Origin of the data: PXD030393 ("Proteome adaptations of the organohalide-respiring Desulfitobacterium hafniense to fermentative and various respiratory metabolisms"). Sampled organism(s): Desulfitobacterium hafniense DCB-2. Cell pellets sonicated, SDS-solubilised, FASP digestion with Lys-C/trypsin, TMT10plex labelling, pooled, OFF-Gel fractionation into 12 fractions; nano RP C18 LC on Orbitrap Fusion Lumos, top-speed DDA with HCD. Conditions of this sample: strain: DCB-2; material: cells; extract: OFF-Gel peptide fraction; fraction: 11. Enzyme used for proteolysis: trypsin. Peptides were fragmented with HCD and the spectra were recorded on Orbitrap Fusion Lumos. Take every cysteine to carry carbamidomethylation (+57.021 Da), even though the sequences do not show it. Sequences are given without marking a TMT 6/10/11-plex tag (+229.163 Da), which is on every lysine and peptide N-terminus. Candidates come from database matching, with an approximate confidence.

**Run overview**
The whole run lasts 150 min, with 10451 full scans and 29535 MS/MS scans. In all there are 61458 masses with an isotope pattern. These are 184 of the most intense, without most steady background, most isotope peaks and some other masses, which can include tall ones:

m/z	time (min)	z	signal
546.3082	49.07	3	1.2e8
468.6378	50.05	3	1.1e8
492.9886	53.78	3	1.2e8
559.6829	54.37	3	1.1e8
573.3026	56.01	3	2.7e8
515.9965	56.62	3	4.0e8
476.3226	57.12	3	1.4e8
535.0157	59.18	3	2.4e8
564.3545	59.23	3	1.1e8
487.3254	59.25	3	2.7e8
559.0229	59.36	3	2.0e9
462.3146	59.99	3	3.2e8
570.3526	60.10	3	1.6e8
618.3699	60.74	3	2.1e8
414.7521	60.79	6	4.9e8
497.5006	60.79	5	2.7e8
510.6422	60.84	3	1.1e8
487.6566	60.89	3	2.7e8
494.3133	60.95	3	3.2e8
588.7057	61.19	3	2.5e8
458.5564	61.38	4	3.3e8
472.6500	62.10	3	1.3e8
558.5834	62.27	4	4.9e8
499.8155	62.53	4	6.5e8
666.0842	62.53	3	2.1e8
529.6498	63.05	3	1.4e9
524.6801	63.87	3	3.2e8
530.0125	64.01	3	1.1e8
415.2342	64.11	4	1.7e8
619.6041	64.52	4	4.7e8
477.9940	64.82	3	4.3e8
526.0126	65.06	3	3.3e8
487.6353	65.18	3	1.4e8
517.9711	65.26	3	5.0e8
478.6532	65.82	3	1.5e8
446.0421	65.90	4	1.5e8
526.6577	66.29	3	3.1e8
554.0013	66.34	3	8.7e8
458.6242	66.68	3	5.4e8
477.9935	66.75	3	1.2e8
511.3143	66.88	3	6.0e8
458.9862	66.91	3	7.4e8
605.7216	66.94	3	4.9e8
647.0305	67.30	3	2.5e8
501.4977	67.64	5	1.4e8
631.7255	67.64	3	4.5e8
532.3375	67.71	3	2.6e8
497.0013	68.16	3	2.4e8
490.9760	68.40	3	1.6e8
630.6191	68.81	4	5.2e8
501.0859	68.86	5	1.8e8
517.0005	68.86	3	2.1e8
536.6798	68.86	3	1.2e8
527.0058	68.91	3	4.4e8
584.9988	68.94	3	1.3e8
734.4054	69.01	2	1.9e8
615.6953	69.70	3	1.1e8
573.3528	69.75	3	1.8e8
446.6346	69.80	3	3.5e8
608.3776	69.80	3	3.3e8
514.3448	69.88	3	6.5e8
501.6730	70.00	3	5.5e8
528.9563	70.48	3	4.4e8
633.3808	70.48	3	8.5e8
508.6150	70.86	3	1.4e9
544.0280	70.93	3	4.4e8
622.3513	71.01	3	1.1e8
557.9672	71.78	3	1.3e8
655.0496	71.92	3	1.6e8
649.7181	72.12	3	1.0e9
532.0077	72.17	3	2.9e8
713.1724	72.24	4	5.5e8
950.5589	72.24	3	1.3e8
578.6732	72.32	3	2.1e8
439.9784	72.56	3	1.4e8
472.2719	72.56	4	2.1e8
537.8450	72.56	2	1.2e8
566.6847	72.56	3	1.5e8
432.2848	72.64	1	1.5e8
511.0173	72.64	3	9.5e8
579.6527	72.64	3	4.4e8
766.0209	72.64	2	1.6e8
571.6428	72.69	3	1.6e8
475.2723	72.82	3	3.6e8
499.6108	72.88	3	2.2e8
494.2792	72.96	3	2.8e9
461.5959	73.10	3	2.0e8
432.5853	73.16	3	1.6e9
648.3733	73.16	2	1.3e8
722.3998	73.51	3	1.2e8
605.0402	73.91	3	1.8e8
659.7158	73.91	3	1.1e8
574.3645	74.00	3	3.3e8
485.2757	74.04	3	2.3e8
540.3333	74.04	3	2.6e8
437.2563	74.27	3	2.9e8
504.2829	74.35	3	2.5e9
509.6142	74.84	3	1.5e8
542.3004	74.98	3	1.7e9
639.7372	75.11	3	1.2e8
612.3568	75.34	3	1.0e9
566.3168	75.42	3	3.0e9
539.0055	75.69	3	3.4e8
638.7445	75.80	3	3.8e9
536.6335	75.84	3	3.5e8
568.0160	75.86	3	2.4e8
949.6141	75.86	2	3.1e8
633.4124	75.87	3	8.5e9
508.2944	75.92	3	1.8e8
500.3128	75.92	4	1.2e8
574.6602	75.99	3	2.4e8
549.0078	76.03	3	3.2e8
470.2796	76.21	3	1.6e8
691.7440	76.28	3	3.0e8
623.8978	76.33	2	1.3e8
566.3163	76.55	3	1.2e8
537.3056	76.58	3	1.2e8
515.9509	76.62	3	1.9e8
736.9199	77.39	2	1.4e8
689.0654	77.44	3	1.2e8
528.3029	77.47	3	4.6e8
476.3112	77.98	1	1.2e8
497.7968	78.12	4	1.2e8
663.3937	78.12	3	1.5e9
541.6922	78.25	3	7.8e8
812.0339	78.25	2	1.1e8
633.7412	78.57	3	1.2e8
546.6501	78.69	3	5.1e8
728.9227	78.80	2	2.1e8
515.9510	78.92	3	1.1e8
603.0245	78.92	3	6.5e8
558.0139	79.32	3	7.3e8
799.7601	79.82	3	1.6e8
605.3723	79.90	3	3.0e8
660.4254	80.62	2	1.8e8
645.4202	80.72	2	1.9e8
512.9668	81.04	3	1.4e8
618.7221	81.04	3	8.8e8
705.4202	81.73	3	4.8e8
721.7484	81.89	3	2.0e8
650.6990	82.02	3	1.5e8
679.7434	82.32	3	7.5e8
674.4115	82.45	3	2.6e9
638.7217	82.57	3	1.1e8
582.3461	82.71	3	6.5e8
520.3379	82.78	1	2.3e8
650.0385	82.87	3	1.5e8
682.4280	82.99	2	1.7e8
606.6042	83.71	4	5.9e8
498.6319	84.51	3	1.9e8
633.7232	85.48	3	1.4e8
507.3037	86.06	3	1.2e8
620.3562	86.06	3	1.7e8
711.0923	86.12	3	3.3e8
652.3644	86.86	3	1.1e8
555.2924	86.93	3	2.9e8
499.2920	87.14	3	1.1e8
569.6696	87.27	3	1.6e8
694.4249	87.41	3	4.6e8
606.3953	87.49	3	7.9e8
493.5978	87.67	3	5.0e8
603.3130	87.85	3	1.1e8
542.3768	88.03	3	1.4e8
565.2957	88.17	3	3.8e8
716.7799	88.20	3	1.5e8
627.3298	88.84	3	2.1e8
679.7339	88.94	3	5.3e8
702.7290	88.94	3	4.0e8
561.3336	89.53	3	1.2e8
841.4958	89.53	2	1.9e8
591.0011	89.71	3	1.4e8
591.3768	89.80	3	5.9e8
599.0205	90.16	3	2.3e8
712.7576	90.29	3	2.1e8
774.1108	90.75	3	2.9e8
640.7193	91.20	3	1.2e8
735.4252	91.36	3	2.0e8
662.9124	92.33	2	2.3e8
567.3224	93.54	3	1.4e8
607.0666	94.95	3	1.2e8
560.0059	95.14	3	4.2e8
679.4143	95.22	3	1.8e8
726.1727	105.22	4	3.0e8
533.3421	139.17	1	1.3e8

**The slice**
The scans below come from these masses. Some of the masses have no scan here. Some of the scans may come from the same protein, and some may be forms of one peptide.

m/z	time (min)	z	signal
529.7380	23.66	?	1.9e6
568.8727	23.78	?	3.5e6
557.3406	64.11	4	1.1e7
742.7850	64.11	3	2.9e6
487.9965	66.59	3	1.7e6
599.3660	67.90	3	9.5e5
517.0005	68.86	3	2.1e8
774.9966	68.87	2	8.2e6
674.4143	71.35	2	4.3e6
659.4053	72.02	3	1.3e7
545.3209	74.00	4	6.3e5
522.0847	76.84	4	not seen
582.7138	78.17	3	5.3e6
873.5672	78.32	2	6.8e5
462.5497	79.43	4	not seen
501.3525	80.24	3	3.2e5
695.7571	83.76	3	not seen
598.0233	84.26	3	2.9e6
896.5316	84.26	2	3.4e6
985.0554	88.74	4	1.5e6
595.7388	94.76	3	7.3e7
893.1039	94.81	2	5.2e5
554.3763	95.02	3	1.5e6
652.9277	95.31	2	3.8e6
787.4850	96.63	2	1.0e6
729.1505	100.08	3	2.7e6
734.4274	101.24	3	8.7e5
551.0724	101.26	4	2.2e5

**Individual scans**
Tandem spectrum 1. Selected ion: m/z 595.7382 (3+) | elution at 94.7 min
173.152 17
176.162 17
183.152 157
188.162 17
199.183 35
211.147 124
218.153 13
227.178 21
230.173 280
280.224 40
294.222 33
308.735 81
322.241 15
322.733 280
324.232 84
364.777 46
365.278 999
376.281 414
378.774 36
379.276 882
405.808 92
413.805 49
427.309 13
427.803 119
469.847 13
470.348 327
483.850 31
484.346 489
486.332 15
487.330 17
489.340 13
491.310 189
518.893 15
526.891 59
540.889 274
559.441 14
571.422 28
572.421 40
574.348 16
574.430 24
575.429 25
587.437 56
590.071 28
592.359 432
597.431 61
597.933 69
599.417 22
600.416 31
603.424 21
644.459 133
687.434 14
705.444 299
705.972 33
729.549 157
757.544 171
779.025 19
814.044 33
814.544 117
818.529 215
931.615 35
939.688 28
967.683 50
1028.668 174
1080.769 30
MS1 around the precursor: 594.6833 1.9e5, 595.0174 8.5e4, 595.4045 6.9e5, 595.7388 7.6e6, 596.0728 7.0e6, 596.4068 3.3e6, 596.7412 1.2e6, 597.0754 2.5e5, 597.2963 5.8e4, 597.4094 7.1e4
Best candidate: KGIPILLTDK (secure, 99%)
Source protein: Ig domain protein group 2 domain protein (Dhaf_4476, B8FWI0)
Assignments: 183.152 is internal IP-CO; 199.183 is internal IL-CO; 211.147 is internal IP; 227.178 is internal IL; 230.173 is tag ion; 294.222 is b1²⁺; 322.733 is b2²⁺; 324.232 is internal IPI; 376.281 is y1; 379.276 is b3²⁺; 427.803 is b4²⁺; 484.346 is b5²⁺; 491.310 is y2; 540.889 is b6²⁺; 559.441 is a1; 574.348 is y3-H2O; 587.437 is b1; 592.359 is y3; 597.431 is b7²⁺; 597.933 is b7²⁺ iso1; 644.459 is b2; 687.434 is y4-H2O; 705.444 is y4; 729.549 is a3; 757.544 is b3; 818.529 is y5; 931.615 is y6; 939.688 is a5; 967.683 is b5; 1028.668 is y7; 1080.769 is b6

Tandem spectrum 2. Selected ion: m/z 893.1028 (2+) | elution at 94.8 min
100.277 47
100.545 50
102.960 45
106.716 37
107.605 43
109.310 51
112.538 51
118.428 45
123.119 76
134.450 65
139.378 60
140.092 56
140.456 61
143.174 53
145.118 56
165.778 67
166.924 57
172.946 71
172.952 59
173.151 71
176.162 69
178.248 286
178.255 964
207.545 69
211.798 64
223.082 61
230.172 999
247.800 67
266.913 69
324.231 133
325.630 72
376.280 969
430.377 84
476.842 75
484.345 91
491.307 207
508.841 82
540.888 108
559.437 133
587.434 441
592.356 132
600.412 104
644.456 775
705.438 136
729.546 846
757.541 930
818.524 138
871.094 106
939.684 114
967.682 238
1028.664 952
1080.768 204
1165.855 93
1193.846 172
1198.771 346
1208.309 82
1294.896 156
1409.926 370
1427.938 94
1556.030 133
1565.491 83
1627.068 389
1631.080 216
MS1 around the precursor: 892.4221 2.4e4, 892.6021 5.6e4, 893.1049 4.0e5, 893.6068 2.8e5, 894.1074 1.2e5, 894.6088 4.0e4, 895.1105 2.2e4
Same neutral mass as scan 1, at another charge and at about the same time. Shared peaks include scan 1's b6, b6²⁺, y1, y2, y3, y4, y5 and y7.
Best candidate: KGIPILLTDK (secure, 99%)
Source protein: Ig domain protein group 2 domain protein (Dhaf_4476, B8FWI0)
Assignments: 230.172 is tag ion; 324.231 is internal IPI; 376.280 is y1; 484.345 is b5²⁺; 491.307 is y2; 540.888 is b6²⁺; 559.437 is a1; 587.434 is b1; 592.356 is y3; 644.456 is b2; 705.438 is y4; 729.546 is a3; 757.541 is b3; 818.524 is y5; 939.684 is a5; 967.682 is b5; 1028.664 is y7; 1080.768 is b6; 1165.855 is a7; 1193.846 is b7; 1198.771 is y9; 1294.896 is b8; 1409.926 is b9

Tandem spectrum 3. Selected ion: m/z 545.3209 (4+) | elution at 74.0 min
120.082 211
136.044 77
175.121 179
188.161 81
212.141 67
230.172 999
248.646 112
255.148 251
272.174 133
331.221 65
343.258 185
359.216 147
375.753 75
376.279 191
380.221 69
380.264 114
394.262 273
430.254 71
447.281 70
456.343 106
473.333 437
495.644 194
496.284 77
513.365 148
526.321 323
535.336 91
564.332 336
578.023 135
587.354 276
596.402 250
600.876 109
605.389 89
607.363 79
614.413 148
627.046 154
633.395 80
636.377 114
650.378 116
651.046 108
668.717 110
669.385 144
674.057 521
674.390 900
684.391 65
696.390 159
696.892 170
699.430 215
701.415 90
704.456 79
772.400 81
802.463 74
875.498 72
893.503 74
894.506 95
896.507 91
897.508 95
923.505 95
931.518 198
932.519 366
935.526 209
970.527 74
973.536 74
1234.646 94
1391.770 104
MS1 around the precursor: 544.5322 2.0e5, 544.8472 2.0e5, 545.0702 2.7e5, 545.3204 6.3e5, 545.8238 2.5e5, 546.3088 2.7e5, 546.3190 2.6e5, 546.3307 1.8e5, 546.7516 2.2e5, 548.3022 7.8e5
Best candidate: no confident match

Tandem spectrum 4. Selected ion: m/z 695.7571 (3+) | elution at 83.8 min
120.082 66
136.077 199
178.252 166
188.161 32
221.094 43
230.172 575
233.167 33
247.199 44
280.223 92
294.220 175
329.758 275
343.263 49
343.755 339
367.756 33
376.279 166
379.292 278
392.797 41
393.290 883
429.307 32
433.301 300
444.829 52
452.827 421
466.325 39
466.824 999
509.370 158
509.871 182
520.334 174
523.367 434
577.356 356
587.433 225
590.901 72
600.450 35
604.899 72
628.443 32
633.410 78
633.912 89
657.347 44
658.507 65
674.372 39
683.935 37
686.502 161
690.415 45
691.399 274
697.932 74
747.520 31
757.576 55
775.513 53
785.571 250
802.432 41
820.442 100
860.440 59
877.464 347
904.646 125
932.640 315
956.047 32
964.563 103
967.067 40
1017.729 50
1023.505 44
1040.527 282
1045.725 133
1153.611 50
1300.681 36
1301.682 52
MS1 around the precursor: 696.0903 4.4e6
Best candidate: KVVFIYGENGSGK (secure, 99%)
Source protein: ATPase AAA-type core domain-containing protein (Dhaf_4680, B8FXS6)
Assignments: 120.082 is Imm-F; 136.077 is Imm-Y; 221.094 is internal YG; 230.172 is tag ion; 294.220 is b1²⁺; 343.755 is b2²⁺; 376.279 is y1; 393.290 is b3²⁺; 433.301 is y2; 466.824 is b4²⁺; 520.334 is y3; 523.367 is b5²⁺; 577.356 is y4; 587.433 is b1; 604.899 is b6²⁺; 633.410 is b7²⁺; 633.912 is b7²⁺ iso1; 658.507 is a2; 674.372 is y5-NH3; 686.502 is b2; 691.399 is y5; 697.932 is b8²⁺; 757.576 is a3; 785.571 is b3; 802.432 is y6-H2O; 820.442 is y6; 860.440 is y7-NH3; 877.464 is y7; 904.646 is a4; 932.640 is b4; 1017.729 is a5; 1023.505 is y8-NH3; 1040.527 is y8; 1045.725 is b5; 1153.611 is y9; 1300.681 is y10; 1301.682 is y10 iso1

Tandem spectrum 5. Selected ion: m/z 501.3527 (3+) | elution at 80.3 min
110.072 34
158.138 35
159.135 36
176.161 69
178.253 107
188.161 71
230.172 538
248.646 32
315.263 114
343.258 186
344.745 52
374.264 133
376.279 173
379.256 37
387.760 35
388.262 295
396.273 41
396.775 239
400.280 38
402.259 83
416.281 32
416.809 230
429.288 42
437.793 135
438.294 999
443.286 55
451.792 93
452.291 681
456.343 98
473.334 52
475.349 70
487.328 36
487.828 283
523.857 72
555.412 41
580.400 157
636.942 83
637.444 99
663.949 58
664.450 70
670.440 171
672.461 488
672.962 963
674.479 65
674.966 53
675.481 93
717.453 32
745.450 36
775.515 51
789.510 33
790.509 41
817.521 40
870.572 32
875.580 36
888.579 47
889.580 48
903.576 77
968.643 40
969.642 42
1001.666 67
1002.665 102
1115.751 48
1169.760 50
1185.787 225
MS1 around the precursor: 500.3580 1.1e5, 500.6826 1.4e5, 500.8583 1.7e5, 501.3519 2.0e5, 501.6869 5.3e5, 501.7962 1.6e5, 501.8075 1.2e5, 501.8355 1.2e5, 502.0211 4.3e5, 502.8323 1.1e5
Best candidate: IIVDKVK (probable, 90%)
Source protein: Cobalamin B12-binding domain protein (Dhaf_0720, B8FVZ8)
Assignments: 230.172 is tag ion; 315.263 is a1; 343.258 is b1; 376.279 is y1; 416.809 is y3²⁺; 456.343 is b2; 475.349 is y2; 523.857 is y5²⁺; 555.412 is b3; 580.400 is y6²⁺; 670.440 is b4

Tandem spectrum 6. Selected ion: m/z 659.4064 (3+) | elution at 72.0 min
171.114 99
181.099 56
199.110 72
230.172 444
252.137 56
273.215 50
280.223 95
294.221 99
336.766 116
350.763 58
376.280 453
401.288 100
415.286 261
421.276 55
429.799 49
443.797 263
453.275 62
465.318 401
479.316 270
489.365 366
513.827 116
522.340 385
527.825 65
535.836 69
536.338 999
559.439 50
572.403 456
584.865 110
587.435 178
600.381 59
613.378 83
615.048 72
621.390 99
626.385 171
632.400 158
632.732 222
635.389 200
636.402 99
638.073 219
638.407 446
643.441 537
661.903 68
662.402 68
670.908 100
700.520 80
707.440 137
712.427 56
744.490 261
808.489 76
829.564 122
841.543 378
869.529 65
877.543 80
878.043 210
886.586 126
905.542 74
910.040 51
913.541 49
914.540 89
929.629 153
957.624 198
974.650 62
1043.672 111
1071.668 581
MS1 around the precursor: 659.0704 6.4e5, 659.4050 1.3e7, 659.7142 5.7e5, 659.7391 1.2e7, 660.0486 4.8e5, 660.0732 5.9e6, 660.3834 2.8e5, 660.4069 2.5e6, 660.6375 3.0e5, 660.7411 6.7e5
Best candidate: KIEGANPTAM(+15.99)LK (secure, 99%)
Source protein: Peptidase M24 (Dhaf_4587, B8FWU0)
Assignments: 171.114 is internal PT-CO; 181.099 is internal PT-H2O; 199.110 is internal PT; 230.172 is tag ion; 294.221 is b1²⁺; 350.763 is b2²⁺; 376.280 is y1; 415.286 is b3²⁺; 421.276 is y6-CH4SO²⁺; 443.797 is b4²⁺; 453.275 is y6²⁺; 479.316 is b5²⁺; 489.365 is y2; 527.825 is b6-NH3²⁺; 536.338 is b6²⁺; 559.439 is a1; 572.403 is y3-CH4SO; 584.865 is b7²⁺; 587.435 is b1; 626.385 is b8-H2O²⁺; 635.389 is b8²⁺; 636.402 is y3; 638.073 is prec-CH4SO³⁺; 638.407 is prec-CH4SO³⁺ iso1; 643.441 is y4-CH4SO; 661.903 is b9-H2O²⁺; 662.402 is b9-H2O²⁺ iso1; 670.908 is b9²⁺; 700.520 is b2; 707.440 is y4; 744.490 is y5-CH4SO; 808.489 is y5; 829.564 is b3; 841.543 is y6-CH4SO; 886.586 is b4; 905.542 is y6; 929.629 is a5; 957.624 is b5; 1043.672 is a6; 1071.668 is b6

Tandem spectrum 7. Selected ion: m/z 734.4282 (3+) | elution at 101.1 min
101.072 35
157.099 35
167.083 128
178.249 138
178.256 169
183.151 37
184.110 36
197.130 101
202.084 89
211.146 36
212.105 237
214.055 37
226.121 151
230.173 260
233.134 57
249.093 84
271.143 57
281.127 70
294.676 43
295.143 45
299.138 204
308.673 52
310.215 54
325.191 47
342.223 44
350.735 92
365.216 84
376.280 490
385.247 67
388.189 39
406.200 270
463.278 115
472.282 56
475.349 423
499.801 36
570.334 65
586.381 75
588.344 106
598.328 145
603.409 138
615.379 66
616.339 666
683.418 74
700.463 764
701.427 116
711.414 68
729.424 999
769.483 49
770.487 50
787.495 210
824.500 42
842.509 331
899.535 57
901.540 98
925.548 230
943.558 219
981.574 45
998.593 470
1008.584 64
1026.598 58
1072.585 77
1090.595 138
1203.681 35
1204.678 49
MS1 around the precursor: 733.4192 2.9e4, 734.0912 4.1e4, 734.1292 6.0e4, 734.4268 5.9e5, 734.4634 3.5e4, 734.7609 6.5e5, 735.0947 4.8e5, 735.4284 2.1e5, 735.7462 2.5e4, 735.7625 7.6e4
Best candidate: CP(+15.99)LIITM(+15.99)LPNSPQVK (favoured, 75%)
Source protein: 2-hydroxy-3-oxopropionate reductase (Dhaf_1173, B8G116), if the peptide is right
Assignments: 101.072 is Imm-Q; 183.151 is internal LP-CO; 184.110 is internal PN-CO; 202.084 is internal NS; 211.146 is internal LP; 212.105 is internal PN; 226.121 is internal PQ; 230.173 is tag ion; 249.093 is internal TM(+15.99); 281.127 is internal PNS-H2O; 299.138 is internal PNS; 325.191 is internal LPN; 342.223 is y4-NH3²⁺; 350.735 is y4²⁺; 376.280 is y1; 385.247 is y5-H2O²⁺; 475.349 is y2; 499.801 is y7²⁺; 586.381 is y3-NH3; 588.344 is a3; 598.328 is b3-H2O; 603.409 is y3; 616.339 is b3; 700.463 is y4; 701.427 is a4; 711.414 is b4-H2O; 729.424 is b4; 769.483 is y5-H2O; 787.495 is y5; 824.500 is b5-H2O; 842.509 is b5; 901.540 is y6; 925.548 is b6-H2O; 943.558 is b6; 981.574 is y7-NH3; 998.593 is y7; 1026.598 is b7-CH4SO; 1072.585 is b7-H2O; 1090.595 is b7; 1203.681 is b8; 1204.678 is b8 iso1

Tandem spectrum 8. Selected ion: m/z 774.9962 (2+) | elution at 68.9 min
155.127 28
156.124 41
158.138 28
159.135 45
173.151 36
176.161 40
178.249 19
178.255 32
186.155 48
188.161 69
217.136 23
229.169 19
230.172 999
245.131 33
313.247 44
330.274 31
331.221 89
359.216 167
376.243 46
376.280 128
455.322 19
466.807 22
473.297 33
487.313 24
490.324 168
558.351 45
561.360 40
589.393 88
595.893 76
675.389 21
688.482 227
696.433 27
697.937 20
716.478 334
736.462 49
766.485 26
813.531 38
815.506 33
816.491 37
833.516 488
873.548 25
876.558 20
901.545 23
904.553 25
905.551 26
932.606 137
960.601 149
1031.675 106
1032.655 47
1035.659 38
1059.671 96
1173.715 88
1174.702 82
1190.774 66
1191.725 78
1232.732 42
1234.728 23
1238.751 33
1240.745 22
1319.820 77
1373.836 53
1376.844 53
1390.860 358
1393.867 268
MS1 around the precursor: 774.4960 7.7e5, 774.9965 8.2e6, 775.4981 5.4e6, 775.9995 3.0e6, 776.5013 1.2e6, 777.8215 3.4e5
Best candidate: EKPFVNK (secure, 99%)
Source protein: 4Fe-4S ferredoxin, iron-sulphur binding, conserved site (Dhaf_3777, B8FRN3)
Assignments: 217.136 is internal PF-CO; 230.172 is tag ion; 245.131 is internal PF; 331.221 is a1; 359.216 is b1; 376.280 is y1; 455.322 is internal KP; 473.297 is y2-NH3; 490.324 is y2; 589.393 is y3; 595.893 is y6²⁺; 688.482 is a2; 716.478 is b2; 736.462 is y4; 766.485 is prec-NH3²⁺; 813.531 is b3; 816.491 is y5-NH3; 833.516 is y5; 932.606 is a4; 960.601 is b4; 1031.675 is a5; 1059.671 is b5; 1173.715 is b6; 1190.774 is y6

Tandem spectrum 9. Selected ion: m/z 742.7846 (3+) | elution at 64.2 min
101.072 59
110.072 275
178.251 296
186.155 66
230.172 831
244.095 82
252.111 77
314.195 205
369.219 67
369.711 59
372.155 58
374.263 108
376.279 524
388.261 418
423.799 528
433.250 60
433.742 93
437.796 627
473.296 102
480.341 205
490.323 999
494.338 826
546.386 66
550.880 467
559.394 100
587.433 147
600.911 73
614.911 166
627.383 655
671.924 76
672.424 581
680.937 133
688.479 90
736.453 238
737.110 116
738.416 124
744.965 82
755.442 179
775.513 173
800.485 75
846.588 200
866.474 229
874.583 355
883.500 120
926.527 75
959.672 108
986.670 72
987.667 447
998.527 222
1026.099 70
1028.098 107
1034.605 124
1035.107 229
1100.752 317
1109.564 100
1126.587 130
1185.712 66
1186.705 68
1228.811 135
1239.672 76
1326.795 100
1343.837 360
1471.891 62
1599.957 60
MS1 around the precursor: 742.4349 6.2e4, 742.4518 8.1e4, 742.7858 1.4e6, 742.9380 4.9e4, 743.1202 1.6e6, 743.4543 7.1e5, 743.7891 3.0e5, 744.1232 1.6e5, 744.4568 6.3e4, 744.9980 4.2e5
Best candidate: KTSVLLQDQQHNK (secure, 99%)
Source protein: Histone deacetylase superfamily (Dhaf_2733, B8FWE7)
Assignments: 101.072 is Imm-Q; 110.072 is Imm-H; 230.172 is tag ion; 244.095 is internal QD; 252.111 is internal HN; 314.195 is y3²⁺; 369.711 is y4-NH3²⁺; 372.155 is internal QDQ; 376.279 is y1; 388.261 is b3²⁺; 433.742 is y5-NH3²⁺; 437.796 is b4²⁺; 473.296 is y2-NH3; 490.323 is y2; 494.338 is b5²⁺; 550.880 is b6²⁺; 587.433 is b1; 614.911 is b7²⁺; 627.383 is y3; 672.424 is b8²⁺; 688.479 is b2; 736.453 is b9²⁺; 737.110 is prec-NH3³⁺; 738.416 is y4-NH3; 755.442 is y4; 775.513 is b3; 800.485 is b10²⁺; 846.588 is a4; 866.474 is y5-NH3; 874.583 is b4; 883.500 is y5; 959.672 is a5; 987.667 is b5; 998.527 is y6; 1100.752 is b6; 1109.564 is y7-NH3; 1126.587 is y7; 1228.811 is b7; 1239.672 is y8; 1343.837 is b8; 1471.891 is b9; 1599.957 is b10

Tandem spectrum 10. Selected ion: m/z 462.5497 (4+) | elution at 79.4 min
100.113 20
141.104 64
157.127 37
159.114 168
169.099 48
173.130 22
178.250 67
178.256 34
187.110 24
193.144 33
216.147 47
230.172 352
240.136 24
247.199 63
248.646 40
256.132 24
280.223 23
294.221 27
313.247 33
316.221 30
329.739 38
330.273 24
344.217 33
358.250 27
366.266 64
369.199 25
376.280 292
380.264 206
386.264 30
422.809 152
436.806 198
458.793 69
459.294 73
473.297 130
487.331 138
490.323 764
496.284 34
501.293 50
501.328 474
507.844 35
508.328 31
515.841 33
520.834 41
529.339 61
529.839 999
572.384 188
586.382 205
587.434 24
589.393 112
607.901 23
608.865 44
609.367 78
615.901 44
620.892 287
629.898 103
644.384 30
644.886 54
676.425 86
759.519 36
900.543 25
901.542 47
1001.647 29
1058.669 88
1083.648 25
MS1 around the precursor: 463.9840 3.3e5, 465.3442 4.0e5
Best candidate: KATLEGLSVNK (secure, 99%)
Source protein: Outer membrane efflux protein (Dhaf_4479, B8FWI2)
Assignments: 159.114 is internal SV-CO; 169.099 is internal SV-H2O; 187.110 is internal SV; 230.172 is tag ion; 294.221 is b1²⁺; 329.739 is b2²⁺; 376.280 is y1; 380.264 is b3²⁺; 436.806 is b4²⁺; 473.297 is y2-NH3; 490.323 is y2; 501.328 is b5²⁺; 520.834 is b6-H2O²⁺; 529.839 is b6²⁺; 586.382 is b7²⁺; 587.434 is b1; 589.393 is y3; 620.892 is b8-H2O²⁺; 629.898 is b8²⁺; 676.425 is y4; 759.519 is b3; 1001.647 is b5; 1058.669 is b6

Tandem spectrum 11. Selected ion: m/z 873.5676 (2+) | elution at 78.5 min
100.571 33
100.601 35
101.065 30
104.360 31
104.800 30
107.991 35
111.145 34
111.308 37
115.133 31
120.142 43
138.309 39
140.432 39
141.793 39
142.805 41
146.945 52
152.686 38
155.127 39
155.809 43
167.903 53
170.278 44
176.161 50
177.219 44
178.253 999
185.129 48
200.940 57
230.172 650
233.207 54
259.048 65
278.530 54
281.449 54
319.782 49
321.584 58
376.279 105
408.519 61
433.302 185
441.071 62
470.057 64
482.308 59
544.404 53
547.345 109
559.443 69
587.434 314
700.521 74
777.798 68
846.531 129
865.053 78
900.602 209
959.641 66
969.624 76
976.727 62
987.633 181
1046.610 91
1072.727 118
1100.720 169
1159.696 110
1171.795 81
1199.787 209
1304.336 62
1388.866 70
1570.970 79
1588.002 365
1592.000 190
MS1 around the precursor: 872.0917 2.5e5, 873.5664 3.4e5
Best candidate: KLAESLVNGK (secure, 99%)
Source protein: UPF0251 protein Dhaf_1981 (Dhaf_1981, B8FRA6) (or a close relative)
Assignments: 230.172 is tag ion; 376.279 is y1; 433.302 is y2; 547.345 is y3; 559.443 is a1; 587.434 is b1; 700.521 is b2; 846.531 is y6; 865.053 is prec-NH3²⁺; 900.602 is b4; 959.641 is a5; 969.624 is b5-H2O; 987.633 is b5; 1046.610 is y8; 1072.727 is a6; 1100.720 is b6; 1159.696 is y9; 1171.795 is a7; 1199.787 is b7

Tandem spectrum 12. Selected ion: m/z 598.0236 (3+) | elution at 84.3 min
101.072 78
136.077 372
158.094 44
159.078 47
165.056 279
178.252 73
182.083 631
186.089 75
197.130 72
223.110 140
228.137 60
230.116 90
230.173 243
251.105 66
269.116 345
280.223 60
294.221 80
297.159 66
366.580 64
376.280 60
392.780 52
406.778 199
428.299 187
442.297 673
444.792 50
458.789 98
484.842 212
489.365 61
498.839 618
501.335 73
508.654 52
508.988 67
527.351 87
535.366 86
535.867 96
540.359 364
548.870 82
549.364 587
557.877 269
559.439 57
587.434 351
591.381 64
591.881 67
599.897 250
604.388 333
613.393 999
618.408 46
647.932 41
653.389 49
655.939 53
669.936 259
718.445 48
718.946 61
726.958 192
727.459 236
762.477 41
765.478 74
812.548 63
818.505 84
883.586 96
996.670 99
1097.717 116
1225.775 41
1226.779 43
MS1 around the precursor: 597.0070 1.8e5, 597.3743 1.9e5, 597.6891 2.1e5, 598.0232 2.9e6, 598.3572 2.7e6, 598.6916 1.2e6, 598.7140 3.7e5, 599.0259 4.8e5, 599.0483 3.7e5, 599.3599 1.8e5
Best candidate: KPQALTQLNASY (secure, 99%)
Source protein: Aliphatic sulfonates family ABC transporter, periplsmic ligand-binding protein (Dhaf_3641, B8FQX1)
Assignments: 101.072 is Imm-Q; 136.077 is Imm-Y; 158.094 is internal NA-CO; 159.078 is internal AS; 182.083 is y1; 186.089 is internal NA; 228.137 is internal LN; 230.116 is internal TQ; 230.173 is tag ion; 251.105 is y2-H2O; 269.116 is y2; 294.221 is b1²⁺; 297.159 is internal PQA; 406.778 is b3²⁺; 442.297 is b4²⁺; 498.839 is b5²⁺; 540.359 is b6-H2O²⁺; 549.364 is b6²⁺; 559.439 is a1; 587.434 is b1; 604.388 is b7-H2O²⁺; 613.393 is b7²⁺; 669.936 is b8²⁺; 718.445 is b9-NH3²⁺; 718.946 is b9-NH3²⁺ iso1; 726.958 is b9²⁺; 727.459 is b9²⁺ iso1; 762.477 is b10²⁺; 812.548 is b3; 883.586 is b4; 996.670 is b5; 1097.717 is b6; 1225.775 is b7; 1226.779 is b7 iso1

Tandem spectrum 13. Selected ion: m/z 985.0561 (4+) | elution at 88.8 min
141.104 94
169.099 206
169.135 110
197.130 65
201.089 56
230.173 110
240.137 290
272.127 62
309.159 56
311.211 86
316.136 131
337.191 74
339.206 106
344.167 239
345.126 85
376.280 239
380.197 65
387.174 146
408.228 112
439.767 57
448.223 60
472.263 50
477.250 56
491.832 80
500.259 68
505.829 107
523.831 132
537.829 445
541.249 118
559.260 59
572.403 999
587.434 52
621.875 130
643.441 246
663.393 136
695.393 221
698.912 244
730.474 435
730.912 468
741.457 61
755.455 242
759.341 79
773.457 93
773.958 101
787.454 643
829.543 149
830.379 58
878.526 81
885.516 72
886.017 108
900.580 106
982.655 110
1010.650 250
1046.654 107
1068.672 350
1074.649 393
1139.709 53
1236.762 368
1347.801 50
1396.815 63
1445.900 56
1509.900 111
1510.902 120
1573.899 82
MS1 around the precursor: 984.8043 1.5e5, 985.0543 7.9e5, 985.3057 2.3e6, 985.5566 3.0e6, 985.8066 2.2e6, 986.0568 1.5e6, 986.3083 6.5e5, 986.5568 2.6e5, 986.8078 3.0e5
Best candidate: KGSM(+31.99)PVPAMALPVM(+15.99)GGTAEAAVQPAPAAVSAPVK (outside chance, 20%); else KGSMPVPAM(+31.99)ALPVM(+15.99)GGTAEAAVQPAPAAVSAPVK (outside chance, 20%)
The fragments leave the site open.
Source protein: Acetyl-CoA carboxylase, biotin carboxyl carrier protein (Dhaf_3508, B8FQ65), if the peptide is right
Assignments for the leading candidate: 141.104 is internal PA-CO; 169.099 is internal PA; 169.135 is internal PV-CO; 197.130 is internal PV; 201.089 is internal AE; 230.173 is tag ion; 240.137 is internal APA; 272.127 is internal AEA; 337.191 is internal PAPA; 339.206 is internal PAAV; 344.167 is internal PVM(+15.99); 376.280 is y1; 408.228 is internal PAPAA; 559.260 is internal PVM(+15.99)GGT; 572.403 is y3; 587.434 is b1; 643.441 is y4; 695.393 is b9²⁺; 730.474 is y5; 730.912 is b10²⁺; 787.454 is b11²⁺; 829.543 is y6; 885.516 is b13²⁺; 886.017 is b13²⁺ iso1; 900.580 is y7; 1068.672 is y9; 1139.709 is y10; 1236.762 is y11; 1347.801 is y12-NH3; 1573.899 is b11

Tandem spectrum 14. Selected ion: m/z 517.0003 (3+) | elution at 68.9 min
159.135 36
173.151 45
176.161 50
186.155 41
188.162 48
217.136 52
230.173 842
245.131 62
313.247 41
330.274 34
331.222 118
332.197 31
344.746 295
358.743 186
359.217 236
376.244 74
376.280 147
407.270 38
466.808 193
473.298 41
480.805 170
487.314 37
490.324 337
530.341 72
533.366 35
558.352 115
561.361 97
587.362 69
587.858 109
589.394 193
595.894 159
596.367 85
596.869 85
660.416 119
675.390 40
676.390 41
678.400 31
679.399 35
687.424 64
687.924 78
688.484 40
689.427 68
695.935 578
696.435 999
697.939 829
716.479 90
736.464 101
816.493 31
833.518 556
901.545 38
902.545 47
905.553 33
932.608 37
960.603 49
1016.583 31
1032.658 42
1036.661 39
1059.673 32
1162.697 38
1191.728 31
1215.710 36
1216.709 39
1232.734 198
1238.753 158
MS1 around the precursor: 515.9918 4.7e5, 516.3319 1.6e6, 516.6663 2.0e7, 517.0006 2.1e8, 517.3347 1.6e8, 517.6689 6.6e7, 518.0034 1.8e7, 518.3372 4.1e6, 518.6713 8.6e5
The same neutral mass as scan 8, in a different charge state and at about the same time. Recurring here: that scan's b4, b5, y1, y2, y3, y4, y5 and y6²⁺.
Best candidate: EKPFVNK (secure, 99%)
Source protein: 4Fe-4S ferredoxin, iron-sulphur binding, conserved site (Dhaf_3777, B8FRN3)
Assignments: 230.173 is tag ion; 331.222 is a1; 358.743 is b2²⁺; 359.217 is b1; 376.280 is y1; 407.270 is b3²⁺; 473.298 is y2-NH3; 480.805 is b4²⁺; 490.324 is y2; 530.341 is b5²⁺; 587.362 is b6²⁺; 589.394 is y3; 595.894 is y6²⁺; 688.484 is a2; 716.479 is b2; 736.464 is y4; 816.493 is y5-NH3; 833.518 is y5; 932.608 is a4; 960.603 is b4; 1059.673 is b5

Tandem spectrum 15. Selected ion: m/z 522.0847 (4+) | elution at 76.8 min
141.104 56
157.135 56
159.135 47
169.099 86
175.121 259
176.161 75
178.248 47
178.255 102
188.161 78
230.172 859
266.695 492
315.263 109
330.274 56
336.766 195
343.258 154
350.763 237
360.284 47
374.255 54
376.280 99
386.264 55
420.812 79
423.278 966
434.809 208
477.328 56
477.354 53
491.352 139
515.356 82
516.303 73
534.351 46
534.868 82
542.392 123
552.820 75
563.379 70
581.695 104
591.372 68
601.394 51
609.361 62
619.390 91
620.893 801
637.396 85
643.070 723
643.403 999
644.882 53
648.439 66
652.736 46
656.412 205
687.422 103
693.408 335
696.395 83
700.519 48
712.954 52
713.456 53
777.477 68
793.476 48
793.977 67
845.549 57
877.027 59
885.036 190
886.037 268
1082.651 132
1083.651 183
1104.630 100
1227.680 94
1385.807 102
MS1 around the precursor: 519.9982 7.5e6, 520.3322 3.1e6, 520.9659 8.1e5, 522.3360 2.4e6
Best candidate: LKPALSGDALEKR (secure, 99%)
Source protein: Cobalamin B12-binding domain protein (Dhaf_0720, B8FVZ8)
Assignments: 141.104 is internal PA-CO; 169.099 is internal PA; 175.121 is y1; 230.172 is tag ion; 266.695 is y2²⁺; 315.263 is a1; 343.258 is b1; 350.763 is b2²⁺; 423.278 is y5²⁺; 434.809 is b4²⁺; 491.352 is b5²⁺; 515.356 is y2-NH3; 534.868 is b6²⁺; 552.820 is y8²⁺; 563.379 is b7²⁺; 581.695 is y12³⁺; 609.361 is y9²⁺; 620.893 is b8²⁺; 644.882 is y10²⁺; 656.412 is b9²⁺; 693.408 is y11²⁺; 700.519 is b2; 712.954 is b10²⁺; 713.456 is b10²⁺ iso1; 777.477 is b11²⁺; 845.549 is y5; 1104.630 is y8; 1385.807 is y11

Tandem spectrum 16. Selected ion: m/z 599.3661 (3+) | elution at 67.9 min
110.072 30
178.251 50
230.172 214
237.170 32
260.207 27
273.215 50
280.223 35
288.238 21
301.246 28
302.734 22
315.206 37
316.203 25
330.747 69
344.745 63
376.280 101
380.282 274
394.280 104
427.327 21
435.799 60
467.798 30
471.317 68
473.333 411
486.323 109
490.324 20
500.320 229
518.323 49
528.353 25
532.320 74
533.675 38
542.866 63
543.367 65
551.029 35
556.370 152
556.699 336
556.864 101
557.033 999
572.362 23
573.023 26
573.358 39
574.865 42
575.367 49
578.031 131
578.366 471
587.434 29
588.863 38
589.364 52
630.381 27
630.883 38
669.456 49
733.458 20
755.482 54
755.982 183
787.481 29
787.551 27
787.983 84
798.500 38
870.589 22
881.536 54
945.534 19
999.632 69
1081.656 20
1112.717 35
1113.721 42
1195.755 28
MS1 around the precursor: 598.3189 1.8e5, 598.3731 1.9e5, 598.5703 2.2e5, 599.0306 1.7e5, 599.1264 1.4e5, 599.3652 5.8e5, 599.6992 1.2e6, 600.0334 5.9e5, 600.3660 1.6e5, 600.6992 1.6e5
Best candidate: KTVM(+15.99)ELM(+15.99)PK (secure, 99%)
Source protein: Pseudouridine synthase (Dhaf_3411, B8FPJ7)
Assignments: 230.172 is tag ion; 237.170 is y2²⁺; 344.745 is b2²⁺; 376.280 is y1; 394.280 is b3²⁺; 467.798 is b4²⁺; 473.333 is y2; 532.320 is b5²⁺; 556.370 is y3-CH4SO; 578.031 is prec-CH4SO³⁺; 587.434 is b1; 588.863 is b6²⁺; 589.364 is b6²⁺ iso1; 669.456 is y4-CH4SO; 733.458 is y4; 787.551 is b3; 798.500 is y5-CH4SO; 870.589 is b4-CH4SO; 945.534 is y6-CH4SO; 999.632 is b5-CH4SO; 1112.717 is b6-CH4SO; 1113.721 is b6-CH4SO iso1

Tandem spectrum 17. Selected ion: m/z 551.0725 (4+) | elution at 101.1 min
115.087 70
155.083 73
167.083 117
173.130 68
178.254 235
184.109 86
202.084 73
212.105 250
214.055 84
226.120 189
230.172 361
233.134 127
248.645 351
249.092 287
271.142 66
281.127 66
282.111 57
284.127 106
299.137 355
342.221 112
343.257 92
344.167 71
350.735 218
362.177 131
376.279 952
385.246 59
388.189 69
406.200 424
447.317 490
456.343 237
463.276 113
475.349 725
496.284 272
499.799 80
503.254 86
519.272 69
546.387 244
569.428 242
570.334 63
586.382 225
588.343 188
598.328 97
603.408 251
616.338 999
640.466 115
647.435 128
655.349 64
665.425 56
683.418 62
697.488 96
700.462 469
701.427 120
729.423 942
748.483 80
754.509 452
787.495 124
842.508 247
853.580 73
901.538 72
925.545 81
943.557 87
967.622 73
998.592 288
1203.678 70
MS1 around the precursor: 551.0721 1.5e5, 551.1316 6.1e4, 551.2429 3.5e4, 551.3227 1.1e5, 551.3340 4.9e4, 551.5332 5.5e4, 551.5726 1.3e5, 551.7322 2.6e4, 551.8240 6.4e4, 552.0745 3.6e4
Best candidate: CP(+15.99)LIITM(+15.99)LPNSPQVK (probable, 90%)
Source protein: 2-hydroxy-3-oxopropionate reductase (Dhaf_1173, B8G116)
Assignments: 184.109 is internal PN-CO; 202.084 is internal NS; 212.105 is internal PN; 226.120 is internal PQ; 230.172 is tag ion; 249.092 is internal TM(+15.99); 281.127 is internal PNS-H2O; 299.137 is internal PNS; 342.221 is y4-NH3²⁺; 344.167 is internal ITM(+15.99)-H2O; 350.735 is y4²⁺; 362.177 is internal ITM(+15.99); 376.279 is y1; 385.246 is y5-H2O²⁺; 475.349 is y2; 499.799 is y7²⁺; 503.254 is b2; 586.382 is y3-NH3; 588.343 is a3; 598.328 is b3-H2O; 603.408 is y3; 616.338 is b3; 700.462 is y4; 701.427 is a4; 729.423 is b4; 787.495 is y5; 842.508 is b5; 901.538 is y6; 925.545 is b6-H2O; 943.557 is b6; 998.592 is y7; 1203.678 is b8

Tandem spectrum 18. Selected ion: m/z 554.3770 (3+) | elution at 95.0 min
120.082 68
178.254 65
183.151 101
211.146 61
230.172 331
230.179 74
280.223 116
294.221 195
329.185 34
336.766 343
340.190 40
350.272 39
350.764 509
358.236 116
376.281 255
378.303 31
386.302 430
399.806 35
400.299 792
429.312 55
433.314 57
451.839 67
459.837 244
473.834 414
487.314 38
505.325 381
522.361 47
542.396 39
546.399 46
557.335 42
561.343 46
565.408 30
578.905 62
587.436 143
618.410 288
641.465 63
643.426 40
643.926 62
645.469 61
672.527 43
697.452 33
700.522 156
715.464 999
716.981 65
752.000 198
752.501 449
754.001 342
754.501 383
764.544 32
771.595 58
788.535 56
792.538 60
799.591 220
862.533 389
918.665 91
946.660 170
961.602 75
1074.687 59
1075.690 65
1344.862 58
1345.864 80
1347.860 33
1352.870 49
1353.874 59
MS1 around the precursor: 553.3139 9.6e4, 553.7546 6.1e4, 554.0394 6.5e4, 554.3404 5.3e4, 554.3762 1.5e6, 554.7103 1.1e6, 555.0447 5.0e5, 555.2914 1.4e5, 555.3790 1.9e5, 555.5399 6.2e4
Best candidate: KLVFPLEK (secure, 99%)
Source protein: ATP phosphoribosyltransferase (hisG, B8FP18)
Assignments: 120.082 is Imm-F; 183.151 is internal PL-CO; 211.146 is internal PL; 230.172 is tag ion; 294.221 is b1²⁺; 340.190 is internal PLE; 350.764 is b2²⁺; 358.236 is y4²⁺; 376.281 is y1; 400.299 is b3²⁺; 473.834 is b4²⁺; 487.314 is y2-H2O; 505.325 is y2; 522.361 is b5²⁺; 578.905 is b6²⁺; 587.436 is b1; 618.410 is y3; 643.426 is b7²⁺; 643.926 is b7²⁺ iso1; 672.527 is a2; 697.452 is y4-H2O; 700.522 is b2; 715.464 is y4; 771.595 is a3; 799.591 is b3; 862.533 is y5; 918.665 is a4; 946.660 is b4; 961.602 is y6; 1074.687 is y7; 1075.690 is y7 iso1

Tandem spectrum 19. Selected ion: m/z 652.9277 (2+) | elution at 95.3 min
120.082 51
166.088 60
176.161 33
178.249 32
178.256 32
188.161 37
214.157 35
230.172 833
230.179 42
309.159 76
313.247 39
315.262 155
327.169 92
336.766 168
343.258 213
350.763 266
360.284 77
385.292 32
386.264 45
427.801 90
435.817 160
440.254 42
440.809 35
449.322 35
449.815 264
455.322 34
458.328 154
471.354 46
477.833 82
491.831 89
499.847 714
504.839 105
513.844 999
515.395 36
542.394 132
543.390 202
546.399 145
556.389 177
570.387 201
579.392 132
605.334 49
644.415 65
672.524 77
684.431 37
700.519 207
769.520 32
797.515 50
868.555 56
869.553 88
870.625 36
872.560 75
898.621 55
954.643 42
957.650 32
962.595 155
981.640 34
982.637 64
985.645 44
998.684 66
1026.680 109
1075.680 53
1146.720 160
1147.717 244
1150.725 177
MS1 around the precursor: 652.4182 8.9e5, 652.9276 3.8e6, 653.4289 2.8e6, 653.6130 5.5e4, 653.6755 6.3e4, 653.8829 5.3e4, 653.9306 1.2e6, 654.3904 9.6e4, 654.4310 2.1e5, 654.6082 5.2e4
Best candidate: LKPTQIF (probable, 90%)
Source protein: Ig domain protein group 2 domain protein (Dhaf_4476, B8FWI0)
Assignments: 120.082 is Imm-F; 166.088 is y1; 230.172 is tag ion; 309.159 is internal PTQ-H2O; 315.262 is a1; 327.169 is internal PTQ; 343.258 is b1; 440.254 is internal PTQI; 440.809 is b4-H2O²⁺; 449.815 is b4²⁺; 504.839 is b5-H2O²⁺; 513.844 is b5²⁺; 570.387 is b6²⁺; 605.334 is y5; 644.415 is prec-NH3²⁺; 672.524 is a2; 684.431 is internal KPTQ; 700.519 is b2; 870.625 is a4; 898.621 is b4; 962.595 is y6; 998.684 is a5; 1026.680 is b5

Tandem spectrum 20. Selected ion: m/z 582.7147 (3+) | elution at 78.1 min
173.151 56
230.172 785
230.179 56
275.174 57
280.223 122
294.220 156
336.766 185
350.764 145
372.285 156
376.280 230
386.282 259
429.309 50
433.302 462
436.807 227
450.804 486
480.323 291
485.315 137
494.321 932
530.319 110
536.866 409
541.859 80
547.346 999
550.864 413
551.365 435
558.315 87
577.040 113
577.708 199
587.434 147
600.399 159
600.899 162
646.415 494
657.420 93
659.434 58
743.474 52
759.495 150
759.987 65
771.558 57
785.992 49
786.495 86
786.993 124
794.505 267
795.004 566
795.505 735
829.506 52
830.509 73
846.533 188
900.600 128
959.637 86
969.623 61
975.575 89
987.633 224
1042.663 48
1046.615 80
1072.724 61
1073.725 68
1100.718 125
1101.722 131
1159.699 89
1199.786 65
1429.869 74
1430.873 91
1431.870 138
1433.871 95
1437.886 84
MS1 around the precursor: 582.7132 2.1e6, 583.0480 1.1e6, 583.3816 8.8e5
The same neutral mass as scan 11, at another charge and at about the same time. Recurring here: scan 11's b6, b7, y1, y2, y3, y6, y8 and y9.
Best candidate: KLAESLVNGK (secure, 99%)
Source protein: UPF0251 protein Dhaf_1981 (Dhaf_1981, B8FRA6) (or a close relative)
Assignments: 230.172 is tag ion; 294.220 is b1²⁺; 350.764 is b2²⁺; 376.280 is y1; 386.282 is b3²⁺; 433.302 is y2; 450.804 is b4²⁺; 485.315 is b5-H2O²⁺; 494.321 is b5²⁺; 530.319 is y3-NH3; 541.859 is b6-H2O²⁺; 547.346 is y3; 550.864 is b6²⁺; 551.365 is b6²⁺ iso1; 577.040 is prec-NH3³⁺; 587.434 is b1; 600.399 is b7²⁺; 600.899 is b7²⁺ iso1; 646.415 is y4; 657.420 is b8²⁺; 759.495 is y5; 771.558 is b3; 829.506 is y6-NH3; 846.533 is y6; 900.600 is b4; 959.637 is a5; 969.623 is b5-H2O; 975.575 is y7; 987.633 is b5; 1046.615 is y8; 1072.724 is a6; 1073.725 is a6 iso1; 1100.718 is b6; 1101.722 is b6 iso1; 1159.699 is y9; 1199.786 is b7

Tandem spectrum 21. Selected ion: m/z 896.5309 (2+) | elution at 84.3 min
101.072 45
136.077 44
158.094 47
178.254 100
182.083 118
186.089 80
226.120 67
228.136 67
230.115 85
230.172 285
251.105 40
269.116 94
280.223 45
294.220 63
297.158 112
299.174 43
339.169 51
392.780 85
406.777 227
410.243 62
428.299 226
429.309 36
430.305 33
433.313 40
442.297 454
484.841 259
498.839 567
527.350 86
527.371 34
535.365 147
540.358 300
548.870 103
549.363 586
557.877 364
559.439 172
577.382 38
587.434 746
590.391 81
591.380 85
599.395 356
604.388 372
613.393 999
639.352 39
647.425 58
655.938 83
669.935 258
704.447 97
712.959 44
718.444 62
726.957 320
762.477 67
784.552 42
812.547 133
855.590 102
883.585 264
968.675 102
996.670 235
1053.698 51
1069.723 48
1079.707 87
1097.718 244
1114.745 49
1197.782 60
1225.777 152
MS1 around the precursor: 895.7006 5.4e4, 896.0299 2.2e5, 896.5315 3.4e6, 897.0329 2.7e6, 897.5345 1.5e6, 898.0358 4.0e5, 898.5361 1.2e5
The same neutral mass as scan 12, in a different charge state and at about the same time. The peaks in common include that scan's b6²⁺, b7, b7²⁺, b8²⁺, b9²⁺, b10²⁺, y1 and y2.
Best candidate: KPQALTQLNASY (secure, 99%)
Source protein: Aliphatic sulfonates family ABC transporter, periplsmic ligand-binding protein (Dhaf_3641, B8FQX1)
Assignments: 101.072 is Imm-Q; 136.077 is Imm-Y; 158.094 is internal NA-CO; 182.083 is y1; 186.089 is internal NA; 226.120 is internal PQ; 228.136 is internal LN; 230.115 is internal TQ; 230.172 is tag ion; 251.105 is y2-H2O; 269.116 is y2; 297.158 is internal PQA; 299.174 is internal LNA; 410.243 is internal PQAL; 540.358 is b6-H2O²⁺; 549.363 is b6²⁺; 559.439 is a1; 587.434 is b1; 604.388 is b7-H2O²⁺; 613.393 is b7²⁺; 639.352 is internal PQALTQ; 669.935 is b8²⁺; 718.444 is b9-NH3²⁺; 726.957 is b9²⁺; 762.477 is b10²⁺; 784.552 is a3; 812.547 is b3; 855.590 is a4; 883.585 is b4; 968.675 is a5; 996.670 is b5; 1069.723 is a6; 1079.707 is b6-H2O; 1097.718 is b6; 1197.782 is a7; 1225.777 is b7

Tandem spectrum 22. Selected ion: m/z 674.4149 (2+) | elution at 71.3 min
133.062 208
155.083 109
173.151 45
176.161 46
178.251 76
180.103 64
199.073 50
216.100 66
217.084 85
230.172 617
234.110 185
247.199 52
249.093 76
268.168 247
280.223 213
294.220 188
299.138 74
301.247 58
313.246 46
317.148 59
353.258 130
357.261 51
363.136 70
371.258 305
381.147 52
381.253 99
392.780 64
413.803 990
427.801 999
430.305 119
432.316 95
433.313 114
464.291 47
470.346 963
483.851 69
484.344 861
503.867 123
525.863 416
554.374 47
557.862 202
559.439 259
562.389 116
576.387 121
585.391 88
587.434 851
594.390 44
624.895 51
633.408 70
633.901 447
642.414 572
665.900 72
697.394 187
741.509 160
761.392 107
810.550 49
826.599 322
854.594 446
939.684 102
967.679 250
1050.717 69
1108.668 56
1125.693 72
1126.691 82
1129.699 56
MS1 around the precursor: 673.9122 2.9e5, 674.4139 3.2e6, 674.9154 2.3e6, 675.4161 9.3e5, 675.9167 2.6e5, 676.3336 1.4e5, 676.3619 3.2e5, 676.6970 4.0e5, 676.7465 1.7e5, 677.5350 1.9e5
Best candidate: KPGLIM(+15.99)TN (secure, 99%)
Source protein: Phosphopentomutase (deoB, B8FPN5)
Assignments: 133.062 is y1; 216.100 is y2-H2O; 217.084 is y2-NH3; 230.172 is tag ion; 234.110 is y2; 268.168 is internal PGL; 317.148 is y3-CH4SO; 363.136 is y3-H2O; 381.147 is y3; 381.253 is internal PGLI; 427.801 is b4²⁺; 484.344 is b5²⁺; 557.862 is b6²⁺; 559.439 is a1; 587.434 is b1; 642.414 is prec-CH4SO²⁺; 665.900 is prec-NH3²⁺; 697.394 is y7-CH4SO; 741.509 is b3; 761.392 is y7; 826.599 is a4; 854.594 is b4; 939.684 is a5; 967.679 is b5; 1050.717 is b6-CH4SO

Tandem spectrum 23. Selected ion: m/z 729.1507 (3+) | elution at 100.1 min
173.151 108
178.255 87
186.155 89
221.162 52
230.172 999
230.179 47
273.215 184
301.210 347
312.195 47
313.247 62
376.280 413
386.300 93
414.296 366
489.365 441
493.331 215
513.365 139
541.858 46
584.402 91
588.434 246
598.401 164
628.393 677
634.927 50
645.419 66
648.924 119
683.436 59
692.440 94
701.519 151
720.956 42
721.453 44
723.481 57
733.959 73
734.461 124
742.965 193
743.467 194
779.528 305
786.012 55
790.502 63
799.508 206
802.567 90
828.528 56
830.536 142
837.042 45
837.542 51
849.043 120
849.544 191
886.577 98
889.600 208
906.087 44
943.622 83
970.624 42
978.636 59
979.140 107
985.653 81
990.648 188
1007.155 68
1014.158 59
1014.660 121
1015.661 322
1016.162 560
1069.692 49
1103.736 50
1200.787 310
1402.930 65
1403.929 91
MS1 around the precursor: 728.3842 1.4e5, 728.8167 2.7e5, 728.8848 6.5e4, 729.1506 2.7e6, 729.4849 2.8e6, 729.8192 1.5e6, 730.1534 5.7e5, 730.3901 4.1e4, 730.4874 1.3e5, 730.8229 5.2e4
Best candidate: AIVDKPLTSTLVLK (secure, 99%)
Source protein: DUF1659 domain-containing protein (Dhaf_0326, B8G0X4)
Assignments: 230.172 is tag ion; 273.215 is a1; 301.210 is b1; 312.195 is internal PLT; 376.280 is y1; 386.300 is a2; 414.296 is b2; 489.365 is y2; 493.331 is b5²⁺; 513.365 is b3; 541.858 is b6²⁺; 588.434 is y3; 598.401 is b7²⁺; 628.393 is b4; 648.924 is b8²⁺; 683.436 is b9-H2O²⁺; 692.440 is b9²⁺; 701.519 is y4; 723.481 is prec-NH3³⁺; 733.959 is b10-H2O²⁺; 734.461 is b10-H2O²⁺ iso1; 742.965 is b10²⁺; 743.467 is b10²⁺ iso1; 779.528 is y10²⁺; 790.502 is b11-H2O²⁺; 799.508 is b11²⁺; 802.567 is y5; 828.528 is y11-NH3²⁺; 837.042 is y11²⁺; 837.542 is y11²⁺ iso1; 849.043 is b12²⁺; 849.544 is b12²⁺ iso1; 886.577 is y12²⁺; 889.600 is y6; 985.653 is b5; 990.648 is y7; 1103.736 is y8; 1200.787 is y9

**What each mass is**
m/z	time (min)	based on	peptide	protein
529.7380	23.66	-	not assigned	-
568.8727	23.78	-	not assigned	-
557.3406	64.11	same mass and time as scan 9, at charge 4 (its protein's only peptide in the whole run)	KTSVLLQDQQHNK	Histone deacetylase superfamily (B8FWE7) (rests on one peptide)
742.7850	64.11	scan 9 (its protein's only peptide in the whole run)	KTSVLLQDQQHNK	Histone deacetylase superfamily (B8FWE7) (rests on one peptide)
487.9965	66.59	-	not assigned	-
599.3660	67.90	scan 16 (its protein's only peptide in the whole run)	KTVM(+15.99)ELM(+15.99)PK	Pseudouridine synthase (B8FPJ7) (rests on one peptide)
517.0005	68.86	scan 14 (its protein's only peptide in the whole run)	EKPFVNK	4Fe-4S ferredoxin, iron-sulphur binding, conserved site (B8FRN3) (rests on one peptide)
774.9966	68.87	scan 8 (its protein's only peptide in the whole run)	EKPFVNK	4Fe-4S ferredoxin, iron-sulphur binding, conserved site (B8FRN3) (rests on one peptide)
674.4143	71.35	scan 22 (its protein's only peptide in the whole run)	KPGLIM(+15.99)TN	deoB (rests on one peptide)
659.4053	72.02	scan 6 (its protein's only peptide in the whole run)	KIEGANPTAM(+15.99)LK	Peptidase M24 (B8FWU0) (rests on one peptide)
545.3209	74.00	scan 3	not assigned	-
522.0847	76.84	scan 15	LKPALSGDALEKR	Cobalamin B12-binding domain protein (B8FVZ8)
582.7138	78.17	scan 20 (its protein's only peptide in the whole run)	KLAESLVNGK	Dhaf_1981 (or a close relative) (rests on one peptide)
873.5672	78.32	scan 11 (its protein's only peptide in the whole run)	KLAESLVNGK	Dhaf_1981 (or a close relative) (rests on one peptide)
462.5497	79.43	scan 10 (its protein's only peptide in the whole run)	KATLEGLSVNK	Outer membrane efflux protein (B8FWI2) (rests on one peptide)
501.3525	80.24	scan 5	IIVDKVK	Cobalamin B12-binding domain protein (B8FVZ8)
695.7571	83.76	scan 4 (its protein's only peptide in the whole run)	KVVFIYGENGSGK	ATPase AAA-type core domain-containing protein (B8FXS6) (rests on one peptide)
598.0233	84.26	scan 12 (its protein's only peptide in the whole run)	KPQALTQLNASY	Aliphatic sulfonates family ABC transporter, periplsmic ligand-binding protein (B8FQX1) (rests on one peptide)
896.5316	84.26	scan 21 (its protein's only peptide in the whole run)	KPQALTQLNASY	Aliphatic sulfonates family ABC transporter, periplsmic ligand-binding protein (B8FQX1) (rests on one peptide)
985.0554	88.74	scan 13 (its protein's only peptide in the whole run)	KGSM(+31.99)PVPAMALPVM(+15.99)GGTAEAAVQPAPAAVSAPVK (only a guess)	Acetyl-CoA carboxylase, biotin carboxyl carrier protein (B8FQ65), if the peptide is right (rests on one peptide)
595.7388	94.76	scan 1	KGIPILLTDK	Ig domain protein group 2 domain protein (B8FWI0)
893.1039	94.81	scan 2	KGIPILLTDK	Ig domain protein group 2 domain protein (B8FWI0)
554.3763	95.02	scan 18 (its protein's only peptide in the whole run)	KLVFPLEK	hisG (rests on one peptide)
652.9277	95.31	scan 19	LKPTQIF	Ig domain protein group 2 domain protein (B8FWI0)
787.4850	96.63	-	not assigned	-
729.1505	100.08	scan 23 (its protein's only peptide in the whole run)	AIVDKPLTSTLVLK	DUF1659 domain-containing protein (B8G0X4) (rests on one peptide)
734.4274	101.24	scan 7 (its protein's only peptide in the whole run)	CP(+15.99)LIITM(+15.99)LPNSPQVK (uncertain)	2-hydroxy-3-oxopropionate reductase (B8G116), if the peptide is right (rests on one peptide)
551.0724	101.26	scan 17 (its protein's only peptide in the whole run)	CP(+15.99)LIITM(+15.99)LPNSPQVK	2-hydroxy-3-oxopropionate reductase (B8G116) (rests on one peptide)

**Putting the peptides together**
- Scans 1, 2 and 19: 2 peptides of Ig domain protein group 2 domain protein (Dhaf_4476, B8FWI0). These scans cover residues 347-353 and 423-432 of its 570 residues.
- Scans 5 and 15: 2 peptides of Cobalamin B12-binding domain protein (Dhaf_0720, B8FVZ8). These scans cover residues 77-89 and 131-137 of its 211 residues.